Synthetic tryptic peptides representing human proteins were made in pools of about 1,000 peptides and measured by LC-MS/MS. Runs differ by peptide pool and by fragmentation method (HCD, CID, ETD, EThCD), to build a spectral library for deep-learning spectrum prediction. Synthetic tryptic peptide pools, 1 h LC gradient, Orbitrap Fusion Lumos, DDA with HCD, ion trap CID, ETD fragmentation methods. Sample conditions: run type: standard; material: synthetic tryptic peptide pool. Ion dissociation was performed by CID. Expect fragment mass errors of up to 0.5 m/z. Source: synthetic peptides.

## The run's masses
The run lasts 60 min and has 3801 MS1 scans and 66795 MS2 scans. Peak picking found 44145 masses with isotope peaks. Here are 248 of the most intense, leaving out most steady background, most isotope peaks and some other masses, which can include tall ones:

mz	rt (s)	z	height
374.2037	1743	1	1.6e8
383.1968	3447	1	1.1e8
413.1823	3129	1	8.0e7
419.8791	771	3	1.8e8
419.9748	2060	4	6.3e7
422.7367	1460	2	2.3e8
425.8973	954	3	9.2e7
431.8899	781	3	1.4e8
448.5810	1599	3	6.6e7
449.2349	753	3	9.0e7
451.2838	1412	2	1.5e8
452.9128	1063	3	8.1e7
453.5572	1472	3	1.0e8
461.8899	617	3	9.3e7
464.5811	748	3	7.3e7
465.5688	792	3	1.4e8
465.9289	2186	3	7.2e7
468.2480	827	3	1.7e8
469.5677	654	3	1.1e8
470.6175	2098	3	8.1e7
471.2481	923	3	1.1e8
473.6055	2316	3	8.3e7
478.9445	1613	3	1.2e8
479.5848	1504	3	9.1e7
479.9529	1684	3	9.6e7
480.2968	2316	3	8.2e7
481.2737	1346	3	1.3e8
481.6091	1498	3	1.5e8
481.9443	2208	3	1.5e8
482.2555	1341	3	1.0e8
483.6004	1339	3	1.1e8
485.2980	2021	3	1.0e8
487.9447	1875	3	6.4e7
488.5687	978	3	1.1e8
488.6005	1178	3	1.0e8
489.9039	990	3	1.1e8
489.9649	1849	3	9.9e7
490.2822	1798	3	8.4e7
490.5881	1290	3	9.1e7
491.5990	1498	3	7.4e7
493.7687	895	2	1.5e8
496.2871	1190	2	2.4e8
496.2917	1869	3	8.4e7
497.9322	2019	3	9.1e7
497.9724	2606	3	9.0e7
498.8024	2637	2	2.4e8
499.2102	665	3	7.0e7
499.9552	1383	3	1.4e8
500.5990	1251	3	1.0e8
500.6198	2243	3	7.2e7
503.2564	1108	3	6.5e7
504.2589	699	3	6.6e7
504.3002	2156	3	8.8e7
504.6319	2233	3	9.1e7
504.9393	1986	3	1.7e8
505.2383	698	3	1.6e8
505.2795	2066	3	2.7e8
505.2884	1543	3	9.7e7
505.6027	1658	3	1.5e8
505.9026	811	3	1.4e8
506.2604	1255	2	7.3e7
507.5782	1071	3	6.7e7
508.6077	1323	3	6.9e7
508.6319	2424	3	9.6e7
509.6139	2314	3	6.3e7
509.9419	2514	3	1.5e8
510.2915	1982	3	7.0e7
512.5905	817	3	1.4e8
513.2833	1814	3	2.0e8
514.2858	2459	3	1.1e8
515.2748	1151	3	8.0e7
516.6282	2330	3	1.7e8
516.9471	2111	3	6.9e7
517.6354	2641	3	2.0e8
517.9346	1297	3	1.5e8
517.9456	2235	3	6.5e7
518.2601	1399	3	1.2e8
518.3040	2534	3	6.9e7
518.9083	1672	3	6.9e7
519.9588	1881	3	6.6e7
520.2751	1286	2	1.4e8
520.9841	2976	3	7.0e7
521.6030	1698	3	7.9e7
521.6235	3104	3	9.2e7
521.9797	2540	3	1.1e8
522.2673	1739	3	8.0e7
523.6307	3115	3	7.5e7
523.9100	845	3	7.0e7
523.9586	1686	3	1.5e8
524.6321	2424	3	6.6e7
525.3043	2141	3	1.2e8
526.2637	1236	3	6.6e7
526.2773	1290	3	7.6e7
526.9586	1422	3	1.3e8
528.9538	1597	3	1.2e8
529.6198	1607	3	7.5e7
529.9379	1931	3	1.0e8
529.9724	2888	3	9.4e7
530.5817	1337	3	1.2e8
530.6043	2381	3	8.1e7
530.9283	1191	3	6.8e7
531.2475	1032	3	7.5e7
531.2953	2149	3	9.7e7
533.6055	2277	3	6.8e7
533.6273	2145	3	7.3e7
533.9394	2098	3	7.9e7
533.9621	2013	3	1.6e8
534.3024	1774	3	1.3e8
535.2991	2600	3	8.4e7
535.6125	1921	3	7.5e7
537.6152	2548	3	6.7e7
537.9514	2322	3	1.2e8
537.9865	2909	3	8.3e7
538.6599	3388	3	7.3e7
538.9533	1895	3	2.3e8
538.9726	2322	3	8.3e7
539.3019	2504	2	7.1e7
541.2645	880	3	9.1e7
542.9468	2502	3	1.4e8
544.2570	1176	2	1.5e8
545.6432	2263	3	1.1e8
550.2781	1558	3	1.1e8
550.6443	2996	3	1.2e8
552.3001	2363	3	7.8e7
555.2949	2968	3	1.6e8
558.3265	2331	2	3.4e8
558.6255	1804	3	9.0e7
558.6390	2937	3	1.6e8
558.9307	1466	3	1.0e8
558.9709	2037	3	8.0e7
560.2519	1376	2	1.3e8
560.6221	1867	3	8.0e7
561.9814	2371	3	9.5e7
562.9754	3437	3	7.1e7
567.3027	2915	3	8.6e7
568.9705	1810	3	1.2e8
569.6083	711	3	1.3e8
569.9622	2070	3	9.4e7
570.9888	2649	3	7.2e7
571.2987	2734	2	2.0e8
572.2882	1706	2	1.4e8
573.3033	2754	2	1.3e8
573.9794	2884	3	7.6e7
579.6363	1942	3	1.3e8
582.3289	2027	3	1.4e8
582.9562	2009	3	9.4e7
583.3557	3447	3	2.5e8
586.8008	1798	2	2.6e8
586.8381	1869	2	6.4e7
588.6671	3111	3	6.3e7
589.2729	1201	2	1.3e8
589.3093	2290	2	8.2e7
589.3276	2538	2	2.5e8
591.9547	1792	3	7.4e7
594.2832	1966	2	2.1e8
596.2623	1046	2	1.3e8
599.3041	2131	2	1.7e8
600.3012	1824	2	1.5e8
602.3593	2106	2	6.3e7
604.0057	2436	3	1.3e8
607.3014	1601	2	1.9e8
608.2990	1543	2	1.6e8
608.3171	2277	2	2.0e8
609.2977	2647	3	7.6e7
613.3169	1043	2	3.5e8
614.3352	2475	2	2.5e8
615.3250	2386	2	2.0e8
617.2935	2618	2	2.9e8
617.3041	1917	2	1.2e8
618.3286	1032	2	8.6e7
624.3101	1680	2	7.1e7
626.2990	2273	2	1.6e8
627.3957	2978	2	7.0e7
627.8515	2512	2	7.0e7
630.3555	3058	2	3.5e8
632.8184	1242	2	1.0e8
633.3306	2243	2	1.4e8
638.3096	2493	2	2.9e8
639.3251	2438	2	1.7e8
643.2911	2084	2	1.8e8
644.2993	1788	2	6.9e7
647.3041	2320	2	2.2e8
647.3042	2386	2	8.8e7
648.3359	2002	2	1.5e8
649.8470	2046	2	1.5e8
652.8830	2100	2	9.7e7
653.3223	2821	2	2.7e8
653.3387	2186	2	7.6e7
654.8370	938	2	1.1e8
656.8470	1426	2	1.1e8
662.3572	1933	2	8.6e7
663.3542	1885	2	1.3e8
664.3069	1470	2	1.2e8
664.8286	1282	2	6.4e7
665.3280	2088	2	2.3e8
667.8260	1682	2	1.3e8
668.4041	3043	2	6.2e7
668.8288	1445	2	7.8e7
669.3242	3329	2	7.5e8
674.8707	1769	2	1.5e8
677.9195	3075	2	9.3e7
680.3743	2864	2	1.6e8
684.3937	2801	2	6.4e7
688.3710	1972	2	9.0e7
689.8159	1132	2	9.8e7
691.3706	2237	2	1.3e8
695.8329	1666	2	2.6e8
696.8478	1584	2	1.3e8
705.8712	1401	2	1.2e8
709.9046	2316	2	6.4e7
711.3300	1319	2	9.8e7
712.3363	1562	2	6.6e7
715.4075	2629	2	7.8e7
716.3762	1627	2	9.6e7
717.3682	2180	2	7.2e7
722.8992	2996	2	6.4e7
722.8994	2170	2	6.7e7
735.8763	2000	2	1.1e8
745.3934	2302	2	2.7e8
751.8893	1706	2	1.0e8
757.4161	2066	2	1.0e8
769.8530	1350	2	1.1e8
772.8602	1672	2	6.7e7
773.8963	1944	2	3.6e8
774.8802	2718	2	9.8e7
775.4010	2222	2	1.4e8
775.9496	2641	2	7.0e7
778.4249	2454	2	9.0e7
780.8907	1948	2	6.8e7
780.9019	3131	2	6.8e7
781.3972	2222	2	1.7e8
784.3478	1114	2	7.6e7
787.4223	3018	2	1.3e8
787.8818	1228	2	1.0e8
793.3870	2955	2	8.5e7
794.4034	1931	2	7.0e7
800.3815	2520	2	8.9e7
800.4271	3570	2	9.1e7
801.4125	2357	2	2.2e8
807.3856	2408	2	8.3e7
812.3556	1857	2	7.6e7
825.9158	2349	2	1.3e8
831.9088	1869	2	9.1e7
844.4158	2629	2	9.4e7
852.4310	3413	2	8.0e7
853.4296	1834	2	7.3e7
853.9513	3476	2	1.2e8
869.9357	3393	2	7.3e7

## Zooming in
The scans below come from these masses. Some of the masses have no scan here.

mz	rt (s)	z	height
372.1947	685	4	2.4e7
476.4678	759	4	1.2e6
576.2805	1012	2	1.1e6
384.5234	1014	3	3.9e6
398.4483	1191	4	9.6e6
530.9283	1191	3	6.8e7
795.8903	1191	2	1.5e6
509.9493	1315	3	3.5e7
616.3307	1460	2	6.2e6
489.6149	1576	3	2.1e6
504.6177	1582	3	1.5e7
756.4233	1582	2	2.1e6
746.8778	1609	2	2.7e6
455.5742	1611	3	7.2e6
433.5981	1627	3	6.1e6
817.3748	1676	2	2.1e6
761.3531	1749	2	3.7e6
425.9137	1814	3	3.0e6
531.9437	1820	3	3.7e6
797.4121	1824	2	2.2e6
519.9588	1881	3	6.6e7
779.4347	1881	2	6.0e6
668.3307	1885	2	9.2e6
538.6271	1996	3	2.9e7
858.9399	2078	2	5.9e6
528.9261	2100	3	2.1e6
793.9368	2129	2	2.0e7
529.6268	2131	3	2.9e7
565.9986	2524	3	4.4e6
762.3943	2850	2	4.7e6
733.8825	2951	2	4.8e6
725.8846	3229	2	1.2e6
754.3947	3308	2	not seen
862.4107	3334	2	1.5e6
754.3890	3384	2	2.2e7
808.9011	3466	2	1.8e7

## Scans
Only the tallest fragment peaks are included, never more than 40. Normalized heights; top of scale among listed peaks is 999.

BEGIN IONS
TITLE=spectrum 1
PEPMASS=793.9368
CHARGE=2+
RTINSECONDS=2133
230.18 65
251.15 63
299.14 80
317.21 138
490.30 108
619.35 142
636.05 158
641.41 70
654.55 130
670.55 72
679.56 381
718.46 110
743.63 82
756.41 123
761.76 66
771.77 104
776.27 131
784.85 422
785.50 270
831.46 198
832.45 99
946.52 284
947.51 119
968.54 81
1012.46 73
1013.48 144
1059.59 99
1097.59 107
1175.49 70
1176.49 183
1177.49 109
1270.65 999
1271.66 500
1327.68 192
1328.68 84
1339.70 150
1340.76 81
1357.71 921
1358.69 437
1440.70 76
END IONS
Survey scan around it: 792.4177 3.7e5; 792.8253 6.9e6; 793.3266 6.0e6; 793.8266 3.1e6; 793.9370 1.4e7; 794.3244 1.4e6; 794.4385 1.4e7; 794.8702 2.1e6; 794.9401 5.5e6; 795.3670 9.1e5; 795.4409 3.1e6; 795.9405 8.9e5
Peaks accounted for: 490.30 = y4 | 619.35 = y5 | 718.46 = y6 | 831.46 = y7 | 946.52 = y8 | 1059.59 = y9 | 1270.65 = y11 | 636.05 = y11^2 | 1357.71 = y12 | 679.56 = y12^2 | 743.63 = y13^2 | 230.18 = b2 | 317.21 = b3 | 641.41 = b6 | 756.41 = b7 | 968.54 = b9 | 1097.59 = b10 | 1327.68 = b12 | 1440.70 = b13 | 1339.70 = y12-H2O | 670.55 = y12-H2O^2 | 299.14 = b3-H2O | 784.85 = parent-H2O^2 | 832.45 = y7 isotope | 947.51 = y8 isotope | 1271.66 = y11 isotope | 1328.68 = b12 isotope | 1340.76 = y12-H2O isotope | 1358.69 = y12 isotope
Putative IDs:
* TKSPNLDLVETEIK [very high, 99%]

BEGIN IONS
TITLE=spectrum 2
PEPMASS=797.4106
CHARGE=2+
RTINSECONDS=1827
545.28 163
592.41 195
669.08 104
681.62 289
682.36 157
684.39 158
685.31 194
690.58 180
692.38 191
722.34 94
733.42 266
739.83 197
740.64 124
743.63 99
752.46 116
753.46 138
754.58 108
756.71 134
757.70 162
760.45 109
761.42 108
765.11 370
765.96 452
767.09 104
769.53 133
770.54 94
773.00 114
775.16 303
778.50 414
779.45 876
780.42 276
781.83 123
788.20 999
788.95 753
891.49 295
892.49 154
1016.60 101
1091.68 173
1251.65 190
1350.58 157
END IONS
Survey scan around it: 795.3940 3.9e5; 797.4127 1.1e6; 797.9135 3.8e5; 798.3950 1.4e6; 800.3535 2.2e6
Peaks accounted for: 592.41 = y5 | 778.50 = y7 | 891.49 = y8 | 1091.68 = y10 | 1251.65 = y11 | 690.58 = y12^2 | 760.45 = y7-H2O | 685.31 = b6-H2O | 788.20 = parent-H2O^2 | 892.49 = y8 isotope
Putative IDs:
* DVQC(cam)SIISVTKTDK [very high, 99%]

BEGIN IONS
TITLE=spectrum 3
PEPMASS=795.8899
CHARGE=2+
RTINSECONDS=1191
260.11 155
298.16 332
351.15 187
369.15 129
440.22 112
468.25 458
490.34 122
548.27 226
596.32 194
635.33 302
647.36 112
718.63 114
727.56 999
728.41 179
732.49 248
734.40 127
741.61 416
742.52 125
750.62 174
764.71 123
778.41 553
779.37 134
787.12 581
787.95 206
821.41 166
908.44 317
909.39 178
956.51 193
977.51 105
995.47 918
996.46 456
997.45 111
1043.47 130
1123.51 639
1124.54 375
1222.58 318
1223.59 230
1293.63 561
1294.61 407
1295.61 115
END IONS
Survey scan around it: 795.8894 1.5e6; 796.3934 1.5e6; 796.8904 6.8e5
Peaks accounted for: 548.27 = y4 | 635.33 = y5 | 734.40 = y6 | 821.41 = y7 | 908.44 = y8 | 995.47 = y9 | 1123.51 = y10 | 1222.58 = y11 | 1293.63 = y12 | 647.36 = y12^2 | 727.56 = y13^2 | 298.16 = b2 | 369.15 = b3 | 468.25 = b4 | 596.32 = b5 | 956.51 = b9 | 1043.47 = b10 | 977.51 = y9-H2O | 351.15 = b3-H2O | 440.22 = a4 | 787.12 = parent-H2O^2 | 909.39 = y8 isotope | 996.46 = y9 isotope | 1124.54 = y10 isotope | 1223.59 = y11 isotope | 1294.61 = y12 isotope
Putative IDs:
* HC(cam)AVKSSSVSPFER [very high, 99%]

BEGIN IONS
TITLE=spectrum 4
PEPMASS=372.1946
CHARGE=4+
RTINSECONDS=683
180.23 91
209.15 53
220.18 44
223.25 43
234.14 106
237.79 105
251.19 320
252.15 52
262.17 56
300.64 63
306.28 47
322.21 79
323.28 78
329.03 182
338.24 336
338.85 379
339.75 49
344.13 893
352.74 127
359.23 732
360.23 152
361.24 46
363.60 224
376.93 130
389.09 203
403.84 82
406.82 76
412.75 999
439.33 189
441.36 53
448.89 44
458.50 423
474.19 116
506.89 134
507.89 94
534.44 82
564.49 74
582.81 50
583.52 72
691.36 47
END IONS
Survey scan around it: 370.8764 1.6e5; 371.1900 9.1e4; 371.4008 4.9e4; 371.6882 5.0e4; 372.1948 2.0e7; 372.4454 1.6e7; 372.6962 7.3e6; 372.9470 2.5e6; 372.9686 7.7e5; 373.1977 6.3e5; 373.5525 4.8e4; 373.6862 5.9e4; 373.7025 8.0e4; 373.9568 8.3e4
Peaks accounted for: 262.17 = y2 | 359.23 = y3 | 180.23 = y3^2 | 474.19 = y4 | 237.79 = y4^2 | 306.28 = y5^2 | 441.36 = y8^2 | 534.44 = y10^2 | 582.81 = y11^2 | 389.09 = y11^3 | 412.75 = y12^3 | 458.50 = y13^3 | 251.19 = b2 | 322.21 = b3 | 506.89 = b10^2 | 564.49 = b11^2 | 223.25 = a2 | 376.93 = b11^3 or y7^2 | 360.23 = y3 isotope
Putative IDs:
* LHAPGEKAAHDPSR [very high, 99%]

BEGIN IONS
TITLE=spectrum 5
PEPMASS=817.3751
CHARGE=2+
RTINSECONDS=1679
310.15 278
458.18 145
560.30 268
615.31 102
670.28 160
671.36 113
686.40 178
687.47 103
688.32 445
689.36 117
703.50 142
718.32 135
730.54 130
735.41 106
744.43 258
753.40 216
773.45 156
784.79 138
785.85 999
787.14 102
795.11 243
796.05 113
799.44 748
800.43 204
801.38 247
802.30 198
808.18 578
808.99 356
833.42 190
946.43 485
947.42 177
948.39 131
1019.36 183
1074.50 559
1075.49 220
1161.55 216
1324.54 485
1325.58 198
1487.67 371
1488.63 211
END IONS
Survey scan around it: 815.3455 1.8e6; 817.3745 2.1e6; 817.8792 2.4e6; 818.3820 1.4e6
Peaks accounted for: 310.15 = y2 | 560.30 = y4 | 688.32 = y5 | 801.38 = y6 | 948.39 = y7 | 1019.36 = y8 | 703.50 = y11^2 | 615.31 = b5 | 686.40 = b6 | 833.42 = b7 | 946.43 = b8 | 1074.50 = b9 | 1161.55 = b10 | 1324.54 = b11 | 1487.67 = b12 | 744.43 = b12^2 | 670.28 = y5-H2O | 458.18 = a4 | 808.18 = parent-H2O^2 | 687.47 = b6 isotope | 689.36 = y5 isotope | 947.42 = b8 isotope | 1075.49 = b9 isotope | 1325.58 = b11 isotope | 1488.63 = b12 isotope
Putative IDs:
* VEKEEAM(ox)IQSYYQ [very high, 99%]

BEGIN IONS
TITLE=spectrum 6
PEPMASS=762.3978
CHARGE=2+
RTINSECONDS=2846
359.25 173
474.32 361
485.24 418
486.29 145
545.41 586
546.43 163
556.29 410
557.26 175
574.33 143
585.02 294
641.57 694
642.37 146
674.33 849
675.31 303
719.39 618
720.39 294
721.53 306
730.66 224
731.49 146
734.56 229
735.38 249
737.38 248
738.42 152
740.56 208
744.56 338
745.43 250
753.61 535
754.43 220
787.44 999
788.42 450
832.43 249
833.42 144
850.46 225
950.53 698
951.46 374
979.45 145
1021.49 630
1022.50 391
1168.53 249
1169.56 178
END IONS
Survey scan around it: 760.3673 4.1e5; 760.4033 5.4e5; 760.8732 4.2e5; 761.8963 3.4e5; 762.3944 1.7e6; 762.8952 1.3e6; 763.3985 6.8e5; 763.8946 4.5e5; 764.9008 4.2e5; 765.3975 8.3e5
Peaks accounted for: 359.25 = y3 | 474.32 = y4 | 545.41 = y5 | 674.33 = y6 | 787.44 = y7 | 950.53 = y8 | 1021.49 = y9 | 1168.53 = y10 | 585.02 = y10^2 | 641.57 = y11^2 | 574.33 = b5 | 737.38 = b6 | 850.46 = b7 | 979.45 = b8 | 485.24 = b4-H2O | 556.29 = b5-H2O | 719.39 = b6-H2O | 832.43 = b7-H2O | 753.61 = parent-H2O^2 | 486.29 = b4-H2O isotope | 546.43 = y5 isotope | 557.26 = b5-H2O isotope | 675.31 = y6 isotope | 720.39 = b6-H2O isotope | 738.42 = b6 isotope | 788.42 = y7 isotope | 833.42 = b7-H2O isotope | 951.46 = y8 isotope | 1022.50 = y9 isotope | 1169.56 = y10 isotope
Putative IDs:
* ELLM(ox)AYLEADALR [high, 90%]

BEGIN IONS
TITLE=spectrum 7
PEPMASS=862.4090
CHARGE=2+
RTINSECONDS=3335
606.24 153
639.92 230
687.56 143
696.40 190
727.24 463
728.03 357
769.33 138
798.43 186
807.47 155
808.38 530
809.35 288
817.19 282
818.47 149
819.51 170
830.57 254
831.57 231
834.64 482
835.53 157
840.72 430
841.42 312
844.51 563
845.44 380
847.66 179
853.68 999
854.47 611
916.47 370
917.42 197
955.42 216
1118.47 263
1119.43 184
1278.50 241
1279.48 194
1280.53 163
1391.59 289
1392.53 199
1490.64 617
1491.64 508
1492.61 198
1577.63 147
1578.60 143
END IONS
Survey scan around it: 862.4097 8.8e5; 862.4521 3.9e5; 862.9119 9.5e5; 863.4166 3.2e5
Peaks accounted for: 606.24 = y5 | 769.33 = y6 | 916.47 = y7 | 808.38 = b7 | 955.42 = b8 | 1118.47 = b9 | 1278.50 = b10 | 639.92 = b10^2 | 1391.59 = b11 | 696.40 = b11^2 | 1490.64 = b12 | 1577.63 = b13 | 853.68 = parent-H2O^2 | 809.35 = b7 isotope | 917.42 = y7 isotope | 1119.43 = b9 isotope | 1279.48 = b10 isotope | 1392.53 = b11 isotope | 1491.64 = b12 isotope | 1578.60 = b13 isotope
Putative IDs:
* NYSARTDFYC(cam)LVSK [very high, 99%]

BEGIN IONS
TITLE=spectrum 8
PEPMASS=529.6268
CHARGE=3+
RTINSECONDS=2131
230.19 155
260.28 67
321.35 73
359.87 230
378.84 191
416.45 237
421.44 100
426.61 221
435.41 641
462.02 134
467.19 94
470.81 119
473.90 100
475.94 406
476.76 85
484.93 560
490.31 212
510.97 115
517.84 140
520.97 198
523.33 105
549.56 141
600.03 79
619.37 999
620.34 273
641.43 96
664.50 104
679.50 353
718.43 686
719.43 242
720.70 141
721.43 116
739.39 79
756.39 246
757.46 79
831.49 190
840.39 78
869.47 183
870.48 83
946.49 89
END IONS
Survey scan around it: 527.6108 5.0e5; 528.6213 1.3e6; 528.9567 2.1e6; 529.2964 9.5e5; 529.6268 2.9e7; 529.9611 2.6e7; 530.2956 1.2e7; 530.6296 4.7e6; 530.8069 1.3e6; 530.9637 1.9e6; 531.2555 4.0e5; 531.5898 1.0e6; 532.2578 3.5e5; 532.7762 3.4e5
The same neutral mass as scan 1, in a different charge state and at about the same time. Recurring here: scan 1's b6, b7, y4, y5, y6, y7, y8 and y12^2.
Peaks accounted for: 260.28 = y2 | 490.31 = y4 | 619.37 = y5 | 718.43 = y6 | 359.87 = y6^2 | 831.49 = y7 | 416.45 = y7^2 | 946.49 = y8 | 473.90 = y8^2 | 679.50 = y12^2 | 230.19 = b2 | 641.43 = b6 | 321.35 = b6^2 | 756.39 = b7 | 378.84 = b7^2 | 869.47 = b8 | 435.41 = b8^2 | 484.93 = b9^2 | 549.56 = b10^2 | 600.03 = b11^2 | 664.50 = b12^2 | 739.39 = b7-NH3 | 475.94 = b9-H2O^2 | 620.34 = y5 isotope | 719.43 = y6 isotope | 757.46 = b7 isotope | 870.48 = b8 isotope
Putative IDs:
* TKSPNLDLVETEIK [very high, 99%]

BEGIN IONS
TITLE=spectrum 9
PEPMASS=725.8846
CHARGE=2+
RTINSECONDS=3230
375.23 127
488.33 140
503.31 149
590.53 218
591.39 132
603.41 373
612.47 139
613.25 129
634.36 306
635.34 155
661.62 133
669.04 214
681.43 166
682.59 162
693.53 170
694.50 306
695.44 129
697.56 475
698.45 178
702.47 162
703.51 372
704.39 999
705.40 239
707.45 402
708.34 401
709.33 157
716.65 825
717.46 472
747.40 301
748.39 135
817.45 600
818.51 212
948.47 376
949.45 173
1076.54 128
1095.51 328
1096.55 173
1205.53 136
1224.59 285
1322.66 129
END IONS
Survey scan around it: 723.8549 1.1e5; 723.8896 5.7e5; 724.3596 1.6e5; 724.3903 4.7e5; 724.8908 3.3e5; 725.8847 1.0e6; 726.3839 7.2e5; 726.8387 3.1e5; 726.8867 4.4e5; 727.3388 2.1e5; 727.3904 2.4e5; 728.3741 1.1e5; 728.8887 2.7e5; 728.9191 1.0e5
Peaks accounted for: 375.23 = y3 | 488.33 = y4 | 603.41 = y5 | 704.39 = y6 | 817.45 = y7 | 948.47 = y8 | 1095.51 = y9 | 1224.59 = y10 | 503.31 = b4 | 634.36 = b5 | 747.40 = b6 | 1076.54 = b9 | 1205.53 = b10 | 716.65 = parent-H2O^2 | 635.34 = b5 isotope | 705.40 = y6 isotope | 748.39 = b6 isotope | 818.51 = y7 isotope | 949.45 = y8 isotope | 1096.55 = y9 isotope
Putative IDs:
* LLEFMITDLEAR [very high, 99%]

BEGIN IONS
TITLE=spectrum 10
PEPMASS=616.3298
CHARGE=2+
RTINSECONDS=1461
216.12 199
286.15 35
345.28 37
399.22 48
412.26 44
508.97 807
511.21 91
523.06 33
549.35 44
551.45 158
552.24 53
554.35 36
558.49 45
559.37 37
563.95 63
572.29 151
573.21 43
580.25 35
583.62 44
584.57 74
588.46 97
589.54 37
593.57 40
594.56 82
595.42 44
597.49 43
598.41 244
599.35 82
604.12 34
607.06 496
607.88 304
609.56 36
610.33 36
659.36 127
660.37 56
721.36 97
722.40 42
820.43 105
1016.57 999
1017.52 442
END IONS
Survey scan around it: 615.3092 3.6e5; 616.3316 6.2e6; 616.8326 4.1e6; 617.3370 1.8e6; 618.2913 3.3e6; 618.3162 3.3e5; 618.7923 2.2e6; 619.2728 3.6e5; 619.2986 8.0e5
Peaks accounted for: 549.35 = y5 | 721.36 = y7 | 820.43 = y8 | 1016.57 = y10 | 508.97 = y10^2 | 216.12 = b2 | 412.26 = b4 | 511.21 = b5 | 607.06 = parent-H2O^2 | 722.40 = y7 isotope | 1017.52 = y10 isotope
Putative IDs:
* SQPVVTASDISK [moderate, 65%]

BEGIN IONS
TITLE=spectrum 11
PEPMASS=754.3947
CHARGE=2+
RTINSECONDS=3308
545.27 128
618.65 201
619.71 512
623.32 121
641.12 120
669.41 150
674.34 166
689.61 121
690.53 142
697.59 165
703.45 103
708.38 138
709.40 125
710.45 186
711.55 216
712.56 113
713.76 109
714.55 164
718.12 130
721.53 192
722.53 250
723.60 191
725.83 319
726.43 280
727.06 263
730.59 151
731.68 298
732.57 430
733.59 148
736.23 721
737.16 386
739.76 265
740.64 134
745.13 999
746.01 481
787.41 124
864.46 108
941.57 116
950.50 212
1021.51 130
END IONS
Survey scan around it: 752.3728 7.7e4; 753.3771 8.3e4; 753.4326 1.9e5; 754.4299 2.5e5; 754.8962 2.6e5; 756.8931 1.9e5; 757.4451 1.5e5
Relative to scan 6, this peptide measures about 16.01 Da lighter. Recurring here: scan 6's y5, y6, y7, y8 and y9. Moved by the same mass: that scan's b6 to 721.53.
Peaks accounted for: 545.27 = y5 | 674.34 = y6 | 787.41 = y7 | 950.50 = y8 | 1021.51 = y9 | 721.53 = b6 | 703.45 = b6-H2O | 745.13 = parent-H2O^2
Putative IDs:
* ELLMAYLEADALR [very high, 99%]

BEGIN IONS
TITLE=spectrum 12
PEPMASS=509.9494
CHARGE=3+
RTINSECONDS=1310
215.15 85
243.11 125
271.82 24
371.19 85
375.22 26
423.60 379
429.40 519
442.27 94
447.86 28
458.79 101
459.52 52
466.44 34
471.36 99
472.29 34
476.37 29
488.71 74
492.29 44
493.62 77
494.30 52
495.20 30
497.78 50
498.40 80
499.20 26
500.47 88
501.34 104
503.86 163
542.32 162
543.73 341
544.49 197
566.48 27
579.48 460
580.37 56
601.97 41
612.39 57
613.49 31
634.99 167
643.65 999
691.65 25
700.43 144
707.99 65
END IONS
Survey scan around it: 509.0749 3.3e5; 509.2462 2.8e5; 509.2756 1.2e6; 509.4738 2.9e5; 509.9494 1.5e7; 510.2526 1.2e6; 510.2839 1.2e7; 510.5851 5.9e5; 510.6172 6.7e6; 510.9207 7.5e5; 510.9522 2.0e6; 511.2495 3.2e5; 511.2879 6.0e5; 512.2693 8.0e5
Peaks accounted for: 542.32 = y5 | 271.82 = y5^2 | 458.79 = y8^2 | 543.73 = y10^2 | 579.48 = y11^2 | 643.65 = y12^2 | 429.40 = y12^3 | 707.99 = y13^2 | 243.11 = b2 | 371.19 = b3 | 442.27 = b4 | 612.39 = b6 | 215.15 = a2
Putative IDs:
* LEQAGIKVM(ox)PAAQR [very high, 99%]

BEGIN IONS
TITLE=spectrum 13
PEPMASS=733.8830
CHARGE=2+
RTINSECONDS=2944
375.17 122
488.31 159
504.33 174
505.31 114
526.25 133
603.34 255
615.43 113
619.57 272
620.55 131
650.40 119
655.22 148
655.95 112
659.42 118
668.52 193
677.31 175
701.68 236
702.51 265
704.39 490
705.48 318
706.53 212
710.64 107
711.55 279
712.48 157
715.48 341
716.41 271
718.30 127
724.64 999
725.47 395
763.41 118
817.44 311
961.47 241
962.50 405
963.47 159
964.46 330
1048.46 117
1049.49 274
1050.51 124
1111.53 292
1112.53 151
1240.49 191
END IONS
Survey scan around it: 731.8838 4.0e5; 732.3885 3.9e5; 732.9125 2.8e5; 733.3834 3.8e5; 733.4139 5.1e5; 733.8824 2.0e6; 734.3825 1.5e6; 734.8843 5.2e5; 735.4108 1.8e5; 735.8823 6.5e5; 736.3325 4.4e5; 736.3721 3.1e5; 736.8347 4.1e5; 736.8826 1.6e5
Compared with scan 9, this peptide measures about 16.00 Da heavier. Recurring here: scan 9's y3, y4, y5, y6 and y7. Moved by the same mass: that scan's b5 to 650.40, b6 to 763.41, y8 to 964.46, y9 to 1111.53, y10 to 1240.49.
Peaks accounted for: 375.17 = y3 | 488.31 = y4 | 603.34 = y5 | 704.39 = y6 | 817.44 = y7 | 964.46 = y8 | 1111.53 = y9 | 1240.49 = y10 | 677.31 = y11^2 | 650.40 = b5 | 763.41 = b6 | 668.52 = y11-H2O^2 | 961.47 = b8-H2O | 724.64 = parent-H2O^2 | 1112.53 = y9 isotope
Putative IDs:
* LLEFM(ox)ITDLEAR [very high, 99%]

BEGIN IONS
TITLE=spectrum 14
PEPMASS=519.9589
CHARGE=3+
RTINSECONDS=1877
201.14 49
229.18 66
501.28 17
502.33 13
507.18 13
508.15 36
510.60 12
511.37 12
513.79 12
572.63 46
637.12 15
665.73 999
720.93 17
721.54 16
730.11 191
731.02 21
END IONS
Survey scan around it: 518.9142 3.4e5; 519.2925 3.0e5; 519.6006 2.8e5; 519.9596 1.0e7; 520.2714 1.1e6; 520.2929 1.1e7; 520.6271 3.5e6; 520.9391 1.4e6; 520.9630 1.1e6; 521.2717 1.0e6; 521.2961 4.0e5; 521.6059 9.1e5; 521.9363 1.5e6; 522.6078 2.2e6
Peaks accounted for: 572.63 = y10^2 | 665.73 = y12^2 | 730.11 = y13^2 | 229.18 = b2 | 201.14 = a2
Putative IDs:
* VEGELQLIQASSRK [high, 90%]

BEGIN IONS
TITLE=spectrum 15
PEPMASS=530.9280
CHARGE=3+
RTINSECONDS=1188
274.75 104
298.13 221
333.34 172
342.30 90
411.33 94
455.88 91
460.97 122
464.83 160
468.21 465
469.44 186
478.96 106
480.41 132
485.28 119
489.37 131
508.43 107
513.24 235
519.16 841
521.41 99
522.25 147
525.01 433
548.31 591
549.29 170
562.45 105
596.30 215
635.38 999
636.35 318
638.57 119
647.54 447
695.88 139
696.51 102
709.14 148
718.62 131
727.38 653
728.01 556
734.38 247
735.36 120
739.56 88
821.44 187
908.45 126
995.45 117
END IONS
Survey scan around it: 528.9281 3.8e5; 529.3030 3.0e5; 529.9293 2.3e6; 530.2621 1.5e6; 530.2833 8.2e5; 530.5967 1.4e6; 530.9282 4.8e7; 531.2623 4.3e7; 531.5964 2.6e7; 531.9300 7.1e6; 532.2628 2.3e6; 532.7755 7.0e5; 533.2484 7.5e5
Same neutral mass as scan 3, at another charge and at about the same time. Shared peaks include that scan's y4, y5, y6, y7, y8, y9, y12^2 and y13^2.
Peaks accounted for: 548.31 = y4 | 274.75 = y4^2 | 635.38 = y5 | 734.38 = y6 | 821.44 = y7 | 411.33 = y7^2 | 908.45 = y8 | 995.45 = y9 | 562.45 = y10^2 | 647.54 = y12^2 | 727.38 = y13^2 | 485.28 = y13^3 | 298.13 = b2 | 468.21 = b4 | 596.30 = b5 | 342.30 = b6^2 | 478.96 = b9^2 | 522.25 = b10^2 | 709.14 = b13^2 | 489.37 = y9-H2O^2 | 513.24 = b10-H2O^2 | 525.01 = parent-H2O^3 | 549.29 = y4 isotope | 636.35 = y5 isotope | 735.36 = y6 isotope
Putative IDs:
* HC(cam)AVKSSSVSPFER [very high, 99%]

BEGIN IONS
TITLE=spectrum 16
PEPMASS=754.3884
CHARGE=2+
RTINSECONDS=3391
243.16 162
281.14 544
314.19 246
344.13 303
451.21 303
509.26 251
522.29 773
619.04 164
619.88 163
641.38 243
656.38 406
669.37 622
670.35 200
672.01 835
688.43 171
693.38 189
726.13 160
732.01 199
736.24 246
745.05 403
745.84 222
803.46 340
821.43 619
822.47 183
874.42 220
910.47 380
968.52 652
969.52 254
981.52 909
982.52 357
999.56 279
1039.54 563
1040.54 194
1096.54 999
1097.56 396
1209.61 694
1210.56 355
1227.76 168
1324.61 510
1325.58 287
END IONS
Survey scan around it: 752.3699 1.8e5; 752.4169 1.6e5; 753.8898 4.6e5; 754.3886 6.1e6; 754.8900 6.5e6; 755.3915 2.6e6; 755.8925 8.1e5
Peaks accounted for: 281.14 = y2 | 509.26 = y4 | 693.38 = y6 | 821.43 = y7 | 968.52 = y8 | 1039.54 = y9 | 641.38 = y11^2 | 999.56 = b9 | 1227.76 = b11 | 672.01 = b12^2 | 451.21 = b4-H2O | 522.29 = b5-H2O | 669.37 = b6-H2O | 910.47 = b8-H2O | 981.52 = b9-H2O | 1096.54 = b10-H2O | 745.05 = parent-H2O^2 | 670.35 = b6-H2O isotope | 822.47 = y7 isotope | 969.52 = y8 isotope | 982.52 = b9-H2O isotope | 1040.54 = y9 isotope | 1097.56 = b10-H2O isotope
Putative IDs:
* EPLEAFKLADLDF [very high, 99%]

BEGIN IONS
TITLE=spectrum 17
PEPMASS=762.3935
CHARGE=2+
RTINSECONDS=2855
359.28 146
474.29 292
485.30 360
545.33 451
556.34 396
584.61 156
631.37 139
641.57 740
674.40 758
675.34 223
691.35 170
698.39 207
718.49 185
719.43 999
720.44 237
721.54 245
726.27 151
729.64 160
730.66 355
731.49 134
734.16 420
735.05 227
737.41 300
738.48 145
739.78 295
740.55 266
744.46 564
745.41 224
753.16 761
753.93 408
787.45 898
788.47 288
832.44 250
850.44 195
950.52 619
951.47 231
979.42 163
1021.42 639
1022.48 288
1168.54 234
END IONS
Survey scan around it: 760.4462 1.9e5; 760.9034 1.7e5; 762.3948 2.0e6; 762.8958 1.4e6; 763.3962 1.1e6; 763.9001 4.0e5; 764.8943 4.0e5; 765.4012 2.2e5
Same precursor as scan 6 and at about the same time. Recurring here: scan 6's y4, y5, y6, y7, y8, y9, y10 and y11^2.
Peaks accounted for: 359.28 = y3 | 474.29 = y4 | 545.33 = y5 | 674.40 = y6 | 787.45 = y7 | 950.52 = y8 | 1021.42 = y9 | 1168.54 = y10 | 641.57 = y11^2 | 737.41 = b6 | 850.44 = b7 | 979.42 = b8 | 485.30 = b4-H2O | 556.34 = b5-H2O | 832.44 = b7-H2O | 753.16 = parent-H2O^2 | 675.34 = y6 isotope | 738.48 = b6 isotope | 788.47 = y7 isotope | 951.47 = y8 isotope | 1022.48 = y9 isotope
Putative IDs:
* ELLM(ox)AYLEADALR [very high, 99%]

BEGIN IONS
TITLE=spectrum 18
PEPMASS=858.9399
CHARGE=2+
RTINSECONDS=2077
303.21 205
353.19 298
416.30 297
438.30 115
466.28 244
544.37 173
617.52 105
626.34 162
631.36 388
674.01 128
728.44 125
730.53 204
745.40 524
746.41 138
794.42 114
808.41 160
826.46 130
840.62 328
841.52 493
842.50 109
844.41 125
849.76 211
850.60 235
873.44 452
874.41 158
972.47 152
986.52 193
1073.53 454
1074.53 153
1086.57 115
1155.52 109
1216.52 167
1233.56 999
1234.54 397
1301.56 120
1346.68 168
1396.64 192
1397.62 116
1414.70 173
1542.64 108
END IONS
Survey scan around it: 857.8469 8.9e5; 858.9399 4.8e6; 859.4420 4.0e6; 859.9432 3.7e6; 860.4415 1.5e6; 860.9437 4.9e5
Peaks accounted for: 303.21 = y2 | 416.30 = y3 | 544.37 = y4 | 631.36 = y5 | 745.40 = y6 | 873.44 = y7 | 986.52 = y8 | 1073.53 = y9 | 1233.56 = y10 | 617.52 = y10^2 | 1346.68 = y11 | 674.01 = y11^2 | 730.53 = y12^2 | 794.42 = y13^2 | 844.41 = b7 | 972.47 = b8 | 1086.57 = b9 | 1301.56 = b11 | 1414.70 = b12 | 1542.64 = b13 | 728.44 = y6-NH3 | 1216.52 = y10-NH3 | 353.19 = b3-H2O | 466.28 = b4-H2O | 626.34 = b5-H2O | 826.46 = b7-H2O | 1155.52 = b10-H2O | 1396.64 = b12-H2O | 849.76 = parent-H2O^2 | 746.41 = y6 isotope | 874.41 = y7 isotope | 1074.53 = y9 isotope | 1234.54 = y10 isotope
Putative IDs:
* EQLIC(cam)SLQNSQIQR [very high, 99%]

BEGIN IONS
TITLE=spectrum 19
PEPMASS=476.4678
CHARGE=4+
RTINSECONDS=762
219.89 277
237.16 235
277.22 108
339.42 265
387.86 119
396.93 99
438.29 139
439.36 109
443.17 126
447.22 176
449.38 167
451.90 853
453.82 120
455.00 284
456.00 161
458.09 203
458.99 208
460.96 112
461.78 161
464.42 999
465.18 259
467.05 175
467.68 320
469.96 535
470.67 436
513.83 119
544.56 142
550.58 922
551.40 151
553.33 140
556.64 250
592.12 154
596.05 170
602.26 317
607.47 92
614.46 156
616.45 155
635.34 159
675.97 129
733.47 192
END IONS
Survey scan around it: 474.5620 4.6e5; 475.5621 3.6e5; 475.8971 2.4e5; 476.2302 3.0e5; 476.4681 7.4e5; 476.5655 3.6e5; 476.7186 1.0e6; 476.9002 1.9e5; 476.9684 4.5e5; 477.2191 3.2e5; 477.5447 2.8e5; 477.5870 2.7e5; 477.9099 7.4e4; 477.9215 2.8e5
Peaks accounted for: 438.29 = y3 | 553.33 = y4 | 616.45 = y10^2 | 513.83 = y12^3 | 602.26 = y14^3 | 237.16 = b2 | 675.97 = b11^2 | 733.47 = b12^2
Putative IDs:
* VHQFC(cam)SKTC(cam)SDDYKK [very high, 99%]

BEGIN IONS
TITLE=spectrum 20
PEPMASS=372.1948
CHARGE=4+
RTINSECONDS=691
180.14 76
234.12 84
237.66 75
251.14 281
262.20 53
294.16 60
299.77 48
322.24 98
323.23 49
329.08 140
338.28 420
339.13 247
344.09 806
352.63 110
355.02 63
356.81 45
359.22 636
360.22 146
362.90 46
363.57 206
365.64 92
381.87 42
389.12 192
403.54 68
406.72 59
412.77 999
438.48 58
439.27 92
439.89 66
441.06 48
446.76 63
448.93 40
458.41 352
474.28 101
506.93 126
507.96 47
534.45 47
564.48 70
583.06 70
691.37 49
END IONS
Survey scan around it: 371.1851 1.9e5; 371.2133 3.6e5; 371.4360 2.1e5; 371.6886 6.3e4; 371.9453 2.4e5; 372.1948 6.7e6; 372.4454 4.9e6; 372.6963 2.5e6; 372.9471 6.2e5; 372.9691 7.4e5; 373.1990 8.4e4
The same precursor as scan 4 and at about the same time. Shared peaks include that scan's y3^2, y4, y4^2, y10^2, y11^2, y11^3, y12^3 and y13^3.
Peaks accounted for: 262.20 = y2 | 359.22 = y3 | 180.14 = y3^2 | 474.28 = y4 | 237.66 = y4^2 | 534.45 = y10^2 | 583.06 = y11^2 | 389.12 = y11^3 | 412.77 = y12^3 | 458.41 = y13^3 | 251.14 = b2 | 322.24 = b3 | 438.48 = b9^2 | 506.93 = b10^2 | 338.28 = b10^3 | 564.48 = b11^2 | 360.22 = y3 isotope
Putative IDs:
* LHAPGEKAAHDPSR [very high, 99%]

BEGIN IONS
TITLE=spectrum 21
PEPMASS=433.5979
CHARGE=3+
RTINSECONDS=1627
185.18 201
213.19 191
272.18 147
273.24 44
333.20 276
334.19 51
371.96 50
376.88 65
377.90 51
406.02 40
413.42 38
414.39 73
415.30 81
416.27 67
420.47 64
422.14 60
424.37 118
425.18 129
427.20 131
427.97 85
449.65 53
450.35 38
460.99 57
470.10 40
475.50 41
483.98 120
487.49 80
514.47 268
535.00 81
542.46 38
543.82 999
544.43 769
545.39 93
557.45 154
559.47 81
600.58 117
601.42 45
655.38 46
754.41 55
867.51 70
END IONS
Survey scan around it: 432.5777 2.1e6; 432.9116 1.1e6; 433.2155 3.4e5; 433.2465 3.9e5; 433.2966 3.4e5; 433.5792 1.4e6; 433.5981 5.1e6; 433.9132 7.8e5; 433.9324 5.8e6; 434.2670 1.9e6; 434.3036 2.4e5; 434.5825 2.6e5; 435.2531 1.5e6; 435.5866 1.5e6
Peaks accounted for: 545.39 = y5 | 542.46 = y10^2 | 415.30 = b4 | 544.43 = b5 | 754.41 = b7 | 867.51 = b8
Putative IDs:
* SKAKELPLSAVR [moderate, 80%]

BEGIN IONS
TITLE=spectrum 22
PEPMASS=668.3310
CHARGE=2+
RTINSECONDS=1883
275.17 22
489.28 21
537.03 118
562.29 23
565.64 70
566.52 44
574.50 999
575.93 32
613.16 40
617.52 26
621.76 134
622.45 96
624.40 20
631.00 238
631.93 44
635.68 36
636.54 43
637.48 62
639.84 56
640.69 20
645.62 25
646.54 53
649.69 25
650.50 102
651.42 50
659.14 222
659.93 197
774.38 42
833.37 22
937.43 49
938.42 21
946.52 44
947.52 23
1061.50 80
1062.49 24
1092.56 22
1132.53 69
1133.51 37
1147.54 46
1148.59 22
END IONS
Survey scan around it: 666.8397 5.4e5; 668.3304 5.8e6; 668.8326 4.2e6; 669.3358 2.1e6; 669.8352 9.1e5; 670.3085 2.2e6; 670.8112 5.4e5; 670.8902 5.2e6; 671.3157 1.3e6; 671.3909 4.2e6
Peaks accounted for: 275.17 = y3 | 774.38 = y7 | 937.43 = y8 | 1147.54 = y10 | 574.50 = y10^2 | 562.29 = b5 | 833.37 = b7 | 946.52 = b8 | 1061.50 = b9 | 1132.53 = b10 | 631.00 = b11^2 | 621.76 = b11-H2O^2 | 938.42 = y8 isotope | 947.52 = b8 isotope | 1062.49 = b9 isotope | 1133.51 = b10 isotope | 1148.59 = y10 isotope
Putative IDs:
* TSPLYDRLDAQG [very high, 99%]

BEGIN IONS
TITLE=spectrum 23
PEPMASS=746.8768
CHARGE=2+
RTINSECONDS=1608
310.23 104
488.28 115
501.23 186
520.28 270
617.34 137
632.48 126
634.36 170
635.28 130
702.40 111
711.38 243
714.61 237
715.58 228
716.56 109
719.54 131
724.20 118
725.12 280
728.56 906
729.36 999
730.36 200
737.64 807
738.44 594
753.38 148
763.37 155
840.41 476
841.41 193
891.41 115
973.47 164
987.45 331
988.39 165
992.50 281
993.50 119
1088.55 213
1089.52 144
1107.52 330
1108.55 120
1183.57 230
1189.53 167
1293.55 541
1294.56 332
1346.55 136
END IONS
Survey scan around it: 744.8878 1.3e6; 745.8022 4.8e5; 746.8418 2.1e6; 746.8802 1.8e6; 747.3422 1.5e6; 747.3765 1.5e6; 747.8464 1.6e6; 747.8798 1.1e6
Peaks accounted for: 310.23 = y2 | 520.28 = y4 | 634.36 = y5 | 763.37 = y6 | 891.41 = y7 | 992.50 = y8 | 1107.52 = y9 | 1293.55 = y10 | 711.38 = y11^2 | 501.23 = b4 | 730.36 = b6 | 973.47 = b8 | 1183.57 = b10 | 1346.55 = b11 | 617.34 = y5-NH3 | 702.40 = a6 or y11-H2O^2 | 737.64 = parent-H2O^2 | 993.50 = y8 isotope | 1108.55 = y9 isotope | 1294.56 = y10 isotope
Putative IDs:
* AKWDTQENPIYK [very high, 99%]

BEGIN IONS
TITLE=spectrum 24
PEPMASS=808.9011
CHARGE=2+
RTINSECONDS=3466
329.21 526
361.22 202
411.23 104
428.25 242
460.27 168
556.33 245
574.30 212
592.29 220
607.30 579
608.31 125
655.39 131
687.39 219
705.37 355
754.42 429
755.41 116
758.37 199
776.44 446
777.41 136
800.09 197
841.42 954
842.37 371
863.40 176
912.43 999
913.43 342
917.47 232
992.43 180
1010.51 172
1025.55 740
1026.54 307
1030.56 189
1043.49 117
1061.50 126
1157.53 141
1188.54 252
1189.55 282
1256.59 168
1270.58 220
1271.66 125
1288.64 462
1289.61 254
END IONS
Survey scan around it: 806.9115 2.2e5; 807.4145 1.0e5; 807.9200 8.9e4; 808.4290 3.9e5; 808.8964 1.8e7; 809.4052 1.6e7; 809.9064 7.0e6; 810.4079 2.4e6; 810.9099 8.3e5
Peaks accounted for: 361.22 = y3 | 460.27 = y4 | 607.30 = y5 | 754.42 = y6 | 841.42 = y7 | 912.43 = y8 | 1025.55 = y9 | 1188.54 = y10 | 592.29 = b5 | 705.37 = b6 | 776.44 = b7 | 863.40 = b8 | 1010.51 = b9 | 1157.53 = b10 | 1256.59 = b11 | 411.23 = b4-H2O | 574.30 = b5-H2O | 687.39 = b6-H2O | 758.37 = b7-H2O | 992.43 = b9-H2O | 800.09 = parent-H2O^2 | 608.31 = y5 isotope | 755.41 = y6 isotope | 777.41 = b7 isotope | 842.37 = y7 isotope | 913.43 = y8 isotope | 1026.54 = y9 isotope
Putative IDs:
* ELDAYLASFFVDAR [very high, 99%]

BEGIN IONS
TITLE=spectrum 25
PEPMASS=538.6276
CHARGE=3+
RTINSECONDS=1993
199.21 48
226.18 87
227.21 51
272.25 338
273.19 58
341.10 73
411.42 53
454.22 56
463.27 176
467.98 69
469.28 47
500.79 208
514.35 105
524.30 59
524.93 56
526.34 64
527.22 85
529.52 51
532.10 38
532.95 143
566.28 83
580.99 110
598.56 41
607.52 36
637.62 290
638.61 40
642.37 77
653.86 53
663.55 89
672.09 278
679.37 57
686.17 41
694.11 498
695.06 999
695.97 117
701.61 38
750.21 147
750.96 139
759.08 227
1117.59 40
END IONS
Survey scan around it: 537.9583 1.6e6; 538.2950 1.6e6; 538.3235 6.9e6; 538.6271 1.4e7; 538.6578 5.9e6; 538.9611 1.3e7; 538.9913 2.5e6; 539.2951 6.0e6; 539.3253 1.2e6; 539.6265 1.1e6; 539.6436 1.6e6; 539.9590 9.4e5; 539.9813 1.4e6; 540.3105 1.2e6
Peaks accounted for: 272.25 = y2 | 514.35 = y4 | 642.37 = y5 | 580.99 = y9^2 | 637.62 = y10^2 | 695.06 = y11^2 | 759.08 = y12^2 | 226.18 = b2 | 341.10 = b3 | 454.22 = b4 | 607.52 = b10^2 | 672.09 = b11^2 | 750.21 = y12-H2O^2 | 598.56 = b10-H2O^2 | 532.95 = parent-H2O^3
Putative IDs:
* PQDIYNQLKIEPR [very high, 99%]

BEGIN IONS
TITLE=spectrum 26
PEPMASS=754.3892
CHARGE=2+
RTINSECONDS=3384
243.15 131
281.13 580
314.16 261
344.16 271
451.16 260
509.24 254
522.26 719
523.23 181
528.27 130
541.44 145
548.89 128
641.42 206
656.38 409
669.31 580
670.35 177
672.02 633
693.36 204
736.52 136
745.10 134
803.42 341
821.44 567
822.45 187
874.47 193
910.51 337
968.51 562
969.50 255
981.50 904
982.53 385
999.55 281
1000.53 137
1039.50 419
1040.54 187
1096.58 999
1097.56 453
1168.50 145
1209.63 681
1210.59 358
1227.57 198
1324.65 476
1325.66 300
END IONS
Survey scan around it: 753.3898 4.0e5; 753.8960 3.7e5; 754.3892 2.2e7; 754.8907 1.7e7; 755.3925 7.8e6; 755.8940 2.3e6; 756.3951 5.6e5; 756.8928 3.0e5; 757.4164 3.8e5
The same precursor as scan 16 and at about the same time. Shared peaks include that scan's b12^2, y2, y4, y6, y7, y8, y9 and y11^2.
Peaks accounted for: 281.13 = y2 | 509.24 = y4 | 693.36 = y6 | 821.44 = y7 | 968.51 = y8 | 1039.50 = y9 | 1168.50 = y10 | 641.42 = y11^2 | 999.55 = b9 | 1227.57 = b11 | 672.02 = b12^2 | 451.16 = b4-H2O | 522.26 = b5-H2O | 669.31 = b6-H2O | 910.51 = b8-H2O | 981.50 = b9-H2O | 1096.58 = b10-H2O | 1209.63 = b11-H2O | 1324.65 = b12-H2O | 523.23 = b5-H2O isotope | 670.35 = b6-H2O isotope | 822.45 = y7 isotope | 969.50 = y8 isotope | 982.53 = b9-H2O isotope | 1000.53 = b9 isotope | 1040.54 = y9 isotope | 1097.56 = b10-H2O isotope | 1210.59 = b11-H2O isotope
Putative IDs:
* EPLEAFKLADLDF [very high, 99%]

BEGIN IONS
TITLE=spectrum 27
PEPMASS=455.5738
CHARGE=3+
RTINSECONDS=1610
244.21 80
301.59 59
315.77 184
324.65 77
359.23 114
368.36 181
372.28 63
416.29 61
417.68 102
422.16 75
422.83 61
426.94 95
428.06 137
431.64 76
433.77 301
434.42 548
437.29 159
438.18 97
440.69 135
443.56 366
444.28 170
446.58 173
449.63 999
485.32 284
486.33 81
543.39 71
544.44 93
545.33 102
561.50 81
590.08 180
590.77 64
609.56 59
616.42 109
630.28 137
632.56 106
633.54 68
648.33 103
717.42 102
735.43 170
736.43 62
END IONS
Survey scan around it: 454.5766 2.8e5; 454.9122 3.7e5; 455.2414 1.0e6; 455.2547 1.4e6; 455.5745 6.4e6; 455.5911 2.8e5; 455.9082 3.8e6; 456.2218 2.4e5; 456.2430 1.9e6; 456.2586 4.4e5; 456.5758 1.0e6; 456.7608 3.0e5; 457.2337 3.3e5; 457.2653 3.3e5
Peaks accounted for: 244.21 = y2 | 372.28 = y3 | 485.32 = y4 | 648.33 = y5 | 324.65 = y5^2 | 735.43 = y6 | 368.36 = y6^2 | 632.56 = y11^2 | 630.28 = b6 | 315.77 = b6^2 | 440.69 = b8^2 | 561.50 = b10^2 | 359.23 = b7^2 or y6-H2O^2 | 717.42 = b7 or y6-H2O | 449.63 = parent-H2O^3 | 486.33 = y4 isotope | 736.43 = y6 isotope
Putative IDs:
* TGKDVESYLQPK [very high, 99%]

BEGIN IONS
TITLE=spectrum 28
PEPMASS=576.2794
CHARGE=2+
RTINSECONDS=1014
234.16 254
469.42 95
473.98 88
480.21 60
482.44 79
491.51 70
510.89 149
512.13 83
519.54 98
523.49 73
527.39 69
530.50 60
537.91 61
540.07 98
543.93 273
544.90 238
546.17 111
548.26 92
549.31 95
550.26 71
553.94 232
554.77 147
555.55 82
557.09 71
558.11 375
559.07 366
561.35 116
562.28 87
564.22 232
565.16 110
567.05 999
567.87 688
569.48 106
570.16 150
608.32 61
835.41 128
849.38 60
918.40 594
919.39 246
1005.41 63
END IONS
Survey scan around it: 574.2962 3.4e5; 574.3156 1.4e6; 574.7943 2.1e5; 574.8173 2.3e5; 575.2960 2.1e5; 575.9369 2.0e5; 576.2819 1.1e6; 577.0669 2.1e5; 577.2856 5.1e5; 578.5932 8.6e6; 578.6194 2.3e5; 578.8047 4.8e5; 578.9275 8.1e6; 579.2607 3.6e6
Peaks accounted for: 234.16 = y2 | 480.21 = y4 | 608.32 = y5 | 835.41 = y8 | 482.44 = y9^2 | 510.89 = y10^2 | 918.40 = b9 | 1005.41 = b10 | 527.39 = b6-NH3 | 567.05 = parent-H2O^2 | 919.39 = b9 isotope
Putative IDs:
* MGQGGIKMDSK [very high, 99%]

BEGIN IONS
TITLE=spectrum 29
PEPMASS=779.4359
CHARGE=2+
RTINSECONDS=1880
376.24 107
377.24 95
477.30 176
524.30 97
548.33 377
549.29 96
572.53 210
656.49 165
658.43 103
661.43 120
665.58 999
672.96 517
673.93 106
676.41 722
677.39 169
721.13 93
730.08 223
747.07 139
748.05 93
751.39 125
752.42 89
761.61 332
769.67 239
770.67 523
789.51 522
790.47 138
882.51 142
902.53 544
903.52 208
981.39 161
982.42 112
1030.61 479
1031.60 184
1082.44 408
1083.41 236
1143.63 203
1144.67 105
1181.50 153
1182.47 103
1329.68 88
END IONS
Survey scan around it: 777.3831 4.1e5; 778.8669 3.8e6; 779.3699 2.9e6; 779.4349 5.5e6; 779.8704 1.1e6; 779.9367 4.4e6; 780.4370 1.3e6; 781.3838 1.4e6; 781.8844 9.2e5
The same neutral mass as scan 14, in a different charge state and at about the same time. Shared peaks include that scan's y10^2, y12^2 and y13^2.
Peaks accounted for: 477.30 = y4 | 548.33 = y5 | 676.41 = y6 | 789.51 = y7 | 902.53 = y8 | 1030.61 = y9 | 1143.63 = y10 | 572.53 = y10^2 | 1329.68 = y12 | 665.58 = y12^2 | 730.08 = y13^2 | 882.51 = b8 | 658.43 = y6-H2O | 751.39 = b7-H2O | 656.49 = b6 or y12-H2O^2 | 770.67 = parent-H2O^2 | 549.29 = y5 isotope | 677.39 = y6 isotope | 790.47 = y7 isotope | 903.52 = y8 isotope | 1031.60 = y9 isotope | 1144.67 = y10 isotope
Putative IDs:
* VEGELQLIQASSRK [very high, 99%]

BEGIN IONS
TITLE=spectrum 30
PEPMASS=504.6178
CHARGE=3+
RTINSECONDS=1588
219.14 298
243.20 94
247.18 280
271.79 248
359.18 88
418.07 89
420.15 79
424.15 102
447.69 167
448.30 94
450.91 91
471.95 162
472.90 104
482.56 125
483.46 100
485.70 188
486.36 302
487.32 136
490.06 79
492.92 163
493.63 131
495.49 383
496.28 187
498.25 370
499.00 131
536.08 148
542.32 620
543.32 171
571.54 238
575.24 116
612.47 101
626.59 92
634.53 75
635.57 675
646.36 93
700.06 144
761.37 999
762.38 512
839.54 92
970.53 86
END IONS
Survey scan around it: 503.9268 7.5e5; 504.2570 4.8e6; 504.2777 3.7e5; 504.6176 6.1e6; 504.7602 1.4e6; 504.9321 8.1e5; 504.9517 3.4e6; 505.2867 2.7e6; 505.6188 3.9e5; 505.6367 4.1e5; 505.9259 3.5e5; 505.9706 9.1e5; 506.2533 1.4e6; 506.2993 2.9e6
Against scan 12, the neutral mass is about 15.99 Da lighter. Recurring here: scan 12's b2, b6, y5 and y5^2. Shifted by that mass, divided by the ion's charge: that scan's y8^2 to 450.91, y10^2 to 536.08, y11^2 to 571.54, y12^2 to 635.57, y13^2 to 700.06.
Peaks accounted for: 542.32 = y5 | 271.79 = y5^2 | 450.91 = y8^2 | 536.08 = y10^2 | 571.54 = y11^2 | 635.57 = y12^2 | 700.06 = y13^2 | 243.20 = b2 | 612.47 = b6 | 839.54 = b8 | 420.15 = b8^2 | 970.53 = b9 | 485.70 = b9^2 | 424.15 = b4-H2O or y12^3 | 543.32 = y5 isotope
Putative IDs:
* LEQAGIKVMPAAQR [very high, 99%]

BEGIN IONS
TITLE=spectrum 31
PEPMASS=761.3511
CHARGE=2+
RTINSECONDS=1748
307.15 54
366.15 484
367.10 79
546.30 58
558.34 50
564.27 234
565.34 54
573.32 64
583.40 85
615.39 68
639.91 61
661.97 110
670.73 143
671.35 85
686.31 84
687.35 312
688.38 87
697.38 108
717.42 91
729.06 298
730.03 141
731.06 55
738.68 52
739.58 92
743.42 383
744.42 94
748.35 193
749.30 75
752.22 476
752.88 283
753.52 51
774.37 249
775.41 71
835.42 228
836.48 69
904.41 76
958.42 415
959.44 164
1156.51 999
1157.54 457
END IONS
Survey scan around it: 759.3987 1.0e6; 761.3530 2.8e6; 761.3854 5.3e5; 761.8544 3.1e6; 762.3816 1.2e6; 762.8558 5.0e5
Peaks accounted for: 366.15 = y3 | 564.27 = y5 | 748.35 = y7 | 835.42 = y8 | 558.34 = b4 | 687.35 = b5 | 774.37 = b6 | 958.42 = b8 | 1156.51 = b10 | 670.73 = b12^2 | 546.30 = y5-H2O | 752.22 = parent-H2O^2 | 367.10 = y3 isotope | 565.34 = y5 isotope | 688.38 = b5 isotope | 749.30 = y7 isotope | 775.41 = b6 isotope | 836.48 = y8 isotope | 959.44 = b8 isotope | 1157.54 = b10 isotope
Putative IDs:
* RSQWESPSPTPSY [very high, 99%]

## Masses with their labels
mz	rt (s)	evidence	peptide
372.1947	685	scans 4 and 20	LHAPGEKAAHDPSR
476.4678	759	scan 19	VHQFC(cam)SKTC(cam)SDDYKK
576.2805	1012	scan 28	MGQGGIKMDSK
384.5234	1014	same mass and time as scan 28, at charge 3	MGQGGIKMDSK
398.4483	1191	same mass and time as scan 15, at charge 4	HC(cam)AVKSSSVSPFER
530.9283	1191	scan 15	HC(cam)AVKSSSVSPFER
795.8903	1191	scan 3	HC(cam)AVKSSSVSPFER
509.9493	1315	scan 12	LEQAGIKVM(ox)PAAQR
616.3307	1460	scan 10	SQPVVTASDISK (uncertain)
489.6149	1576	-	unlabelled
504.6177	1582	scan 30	LEQAGIKVMPAAQR
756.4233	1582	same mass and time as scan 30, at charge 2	LEQAGIKVMPAAQR
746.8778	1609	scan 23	AKWDTQENPIYK
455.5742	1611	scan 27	TGKDVESYLQPK
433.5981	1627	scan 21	SKAKELPLSAVR (uncertain)
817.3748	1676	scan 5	VEKEEAM(ox)IQSYYQ
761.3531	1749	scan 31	RSQWESPSPTPSY
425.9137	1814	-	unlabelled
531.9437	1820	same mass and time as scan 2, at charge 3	DVQC(cam)SIISVTKTDK
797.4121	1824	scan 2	DVQC(cam)SIISVTKTDK
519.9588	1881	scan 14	VEGELQLIQASSRK
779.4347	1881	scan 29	VEGELQLIQASSRK
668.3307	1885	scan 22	TSPLYDRLDAQG
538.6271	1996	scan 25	PQDIYNQLKIEPR
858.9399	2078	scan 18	EQLIC(cam)SLQNSQIQR
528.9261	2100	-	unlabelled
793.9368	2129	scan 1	TKSPNLDLVETEIK
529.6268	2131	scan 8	TKSPNLDLVETEIK
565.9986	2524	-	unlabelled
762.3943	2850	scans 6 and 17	ELLM(ox)AYLEADALR
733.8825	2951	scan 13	LLEFM(ox)ITDLEAR
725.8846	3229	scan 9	LLEFMITDLEAR
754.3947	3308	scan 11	ELLMAYLEADALR
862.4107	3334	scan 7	NYSARTDFYC(cam)LVSK
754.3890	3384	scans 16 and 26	EPLEAFKLADLDF
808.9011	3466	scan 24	ELDAYLASFFVDAR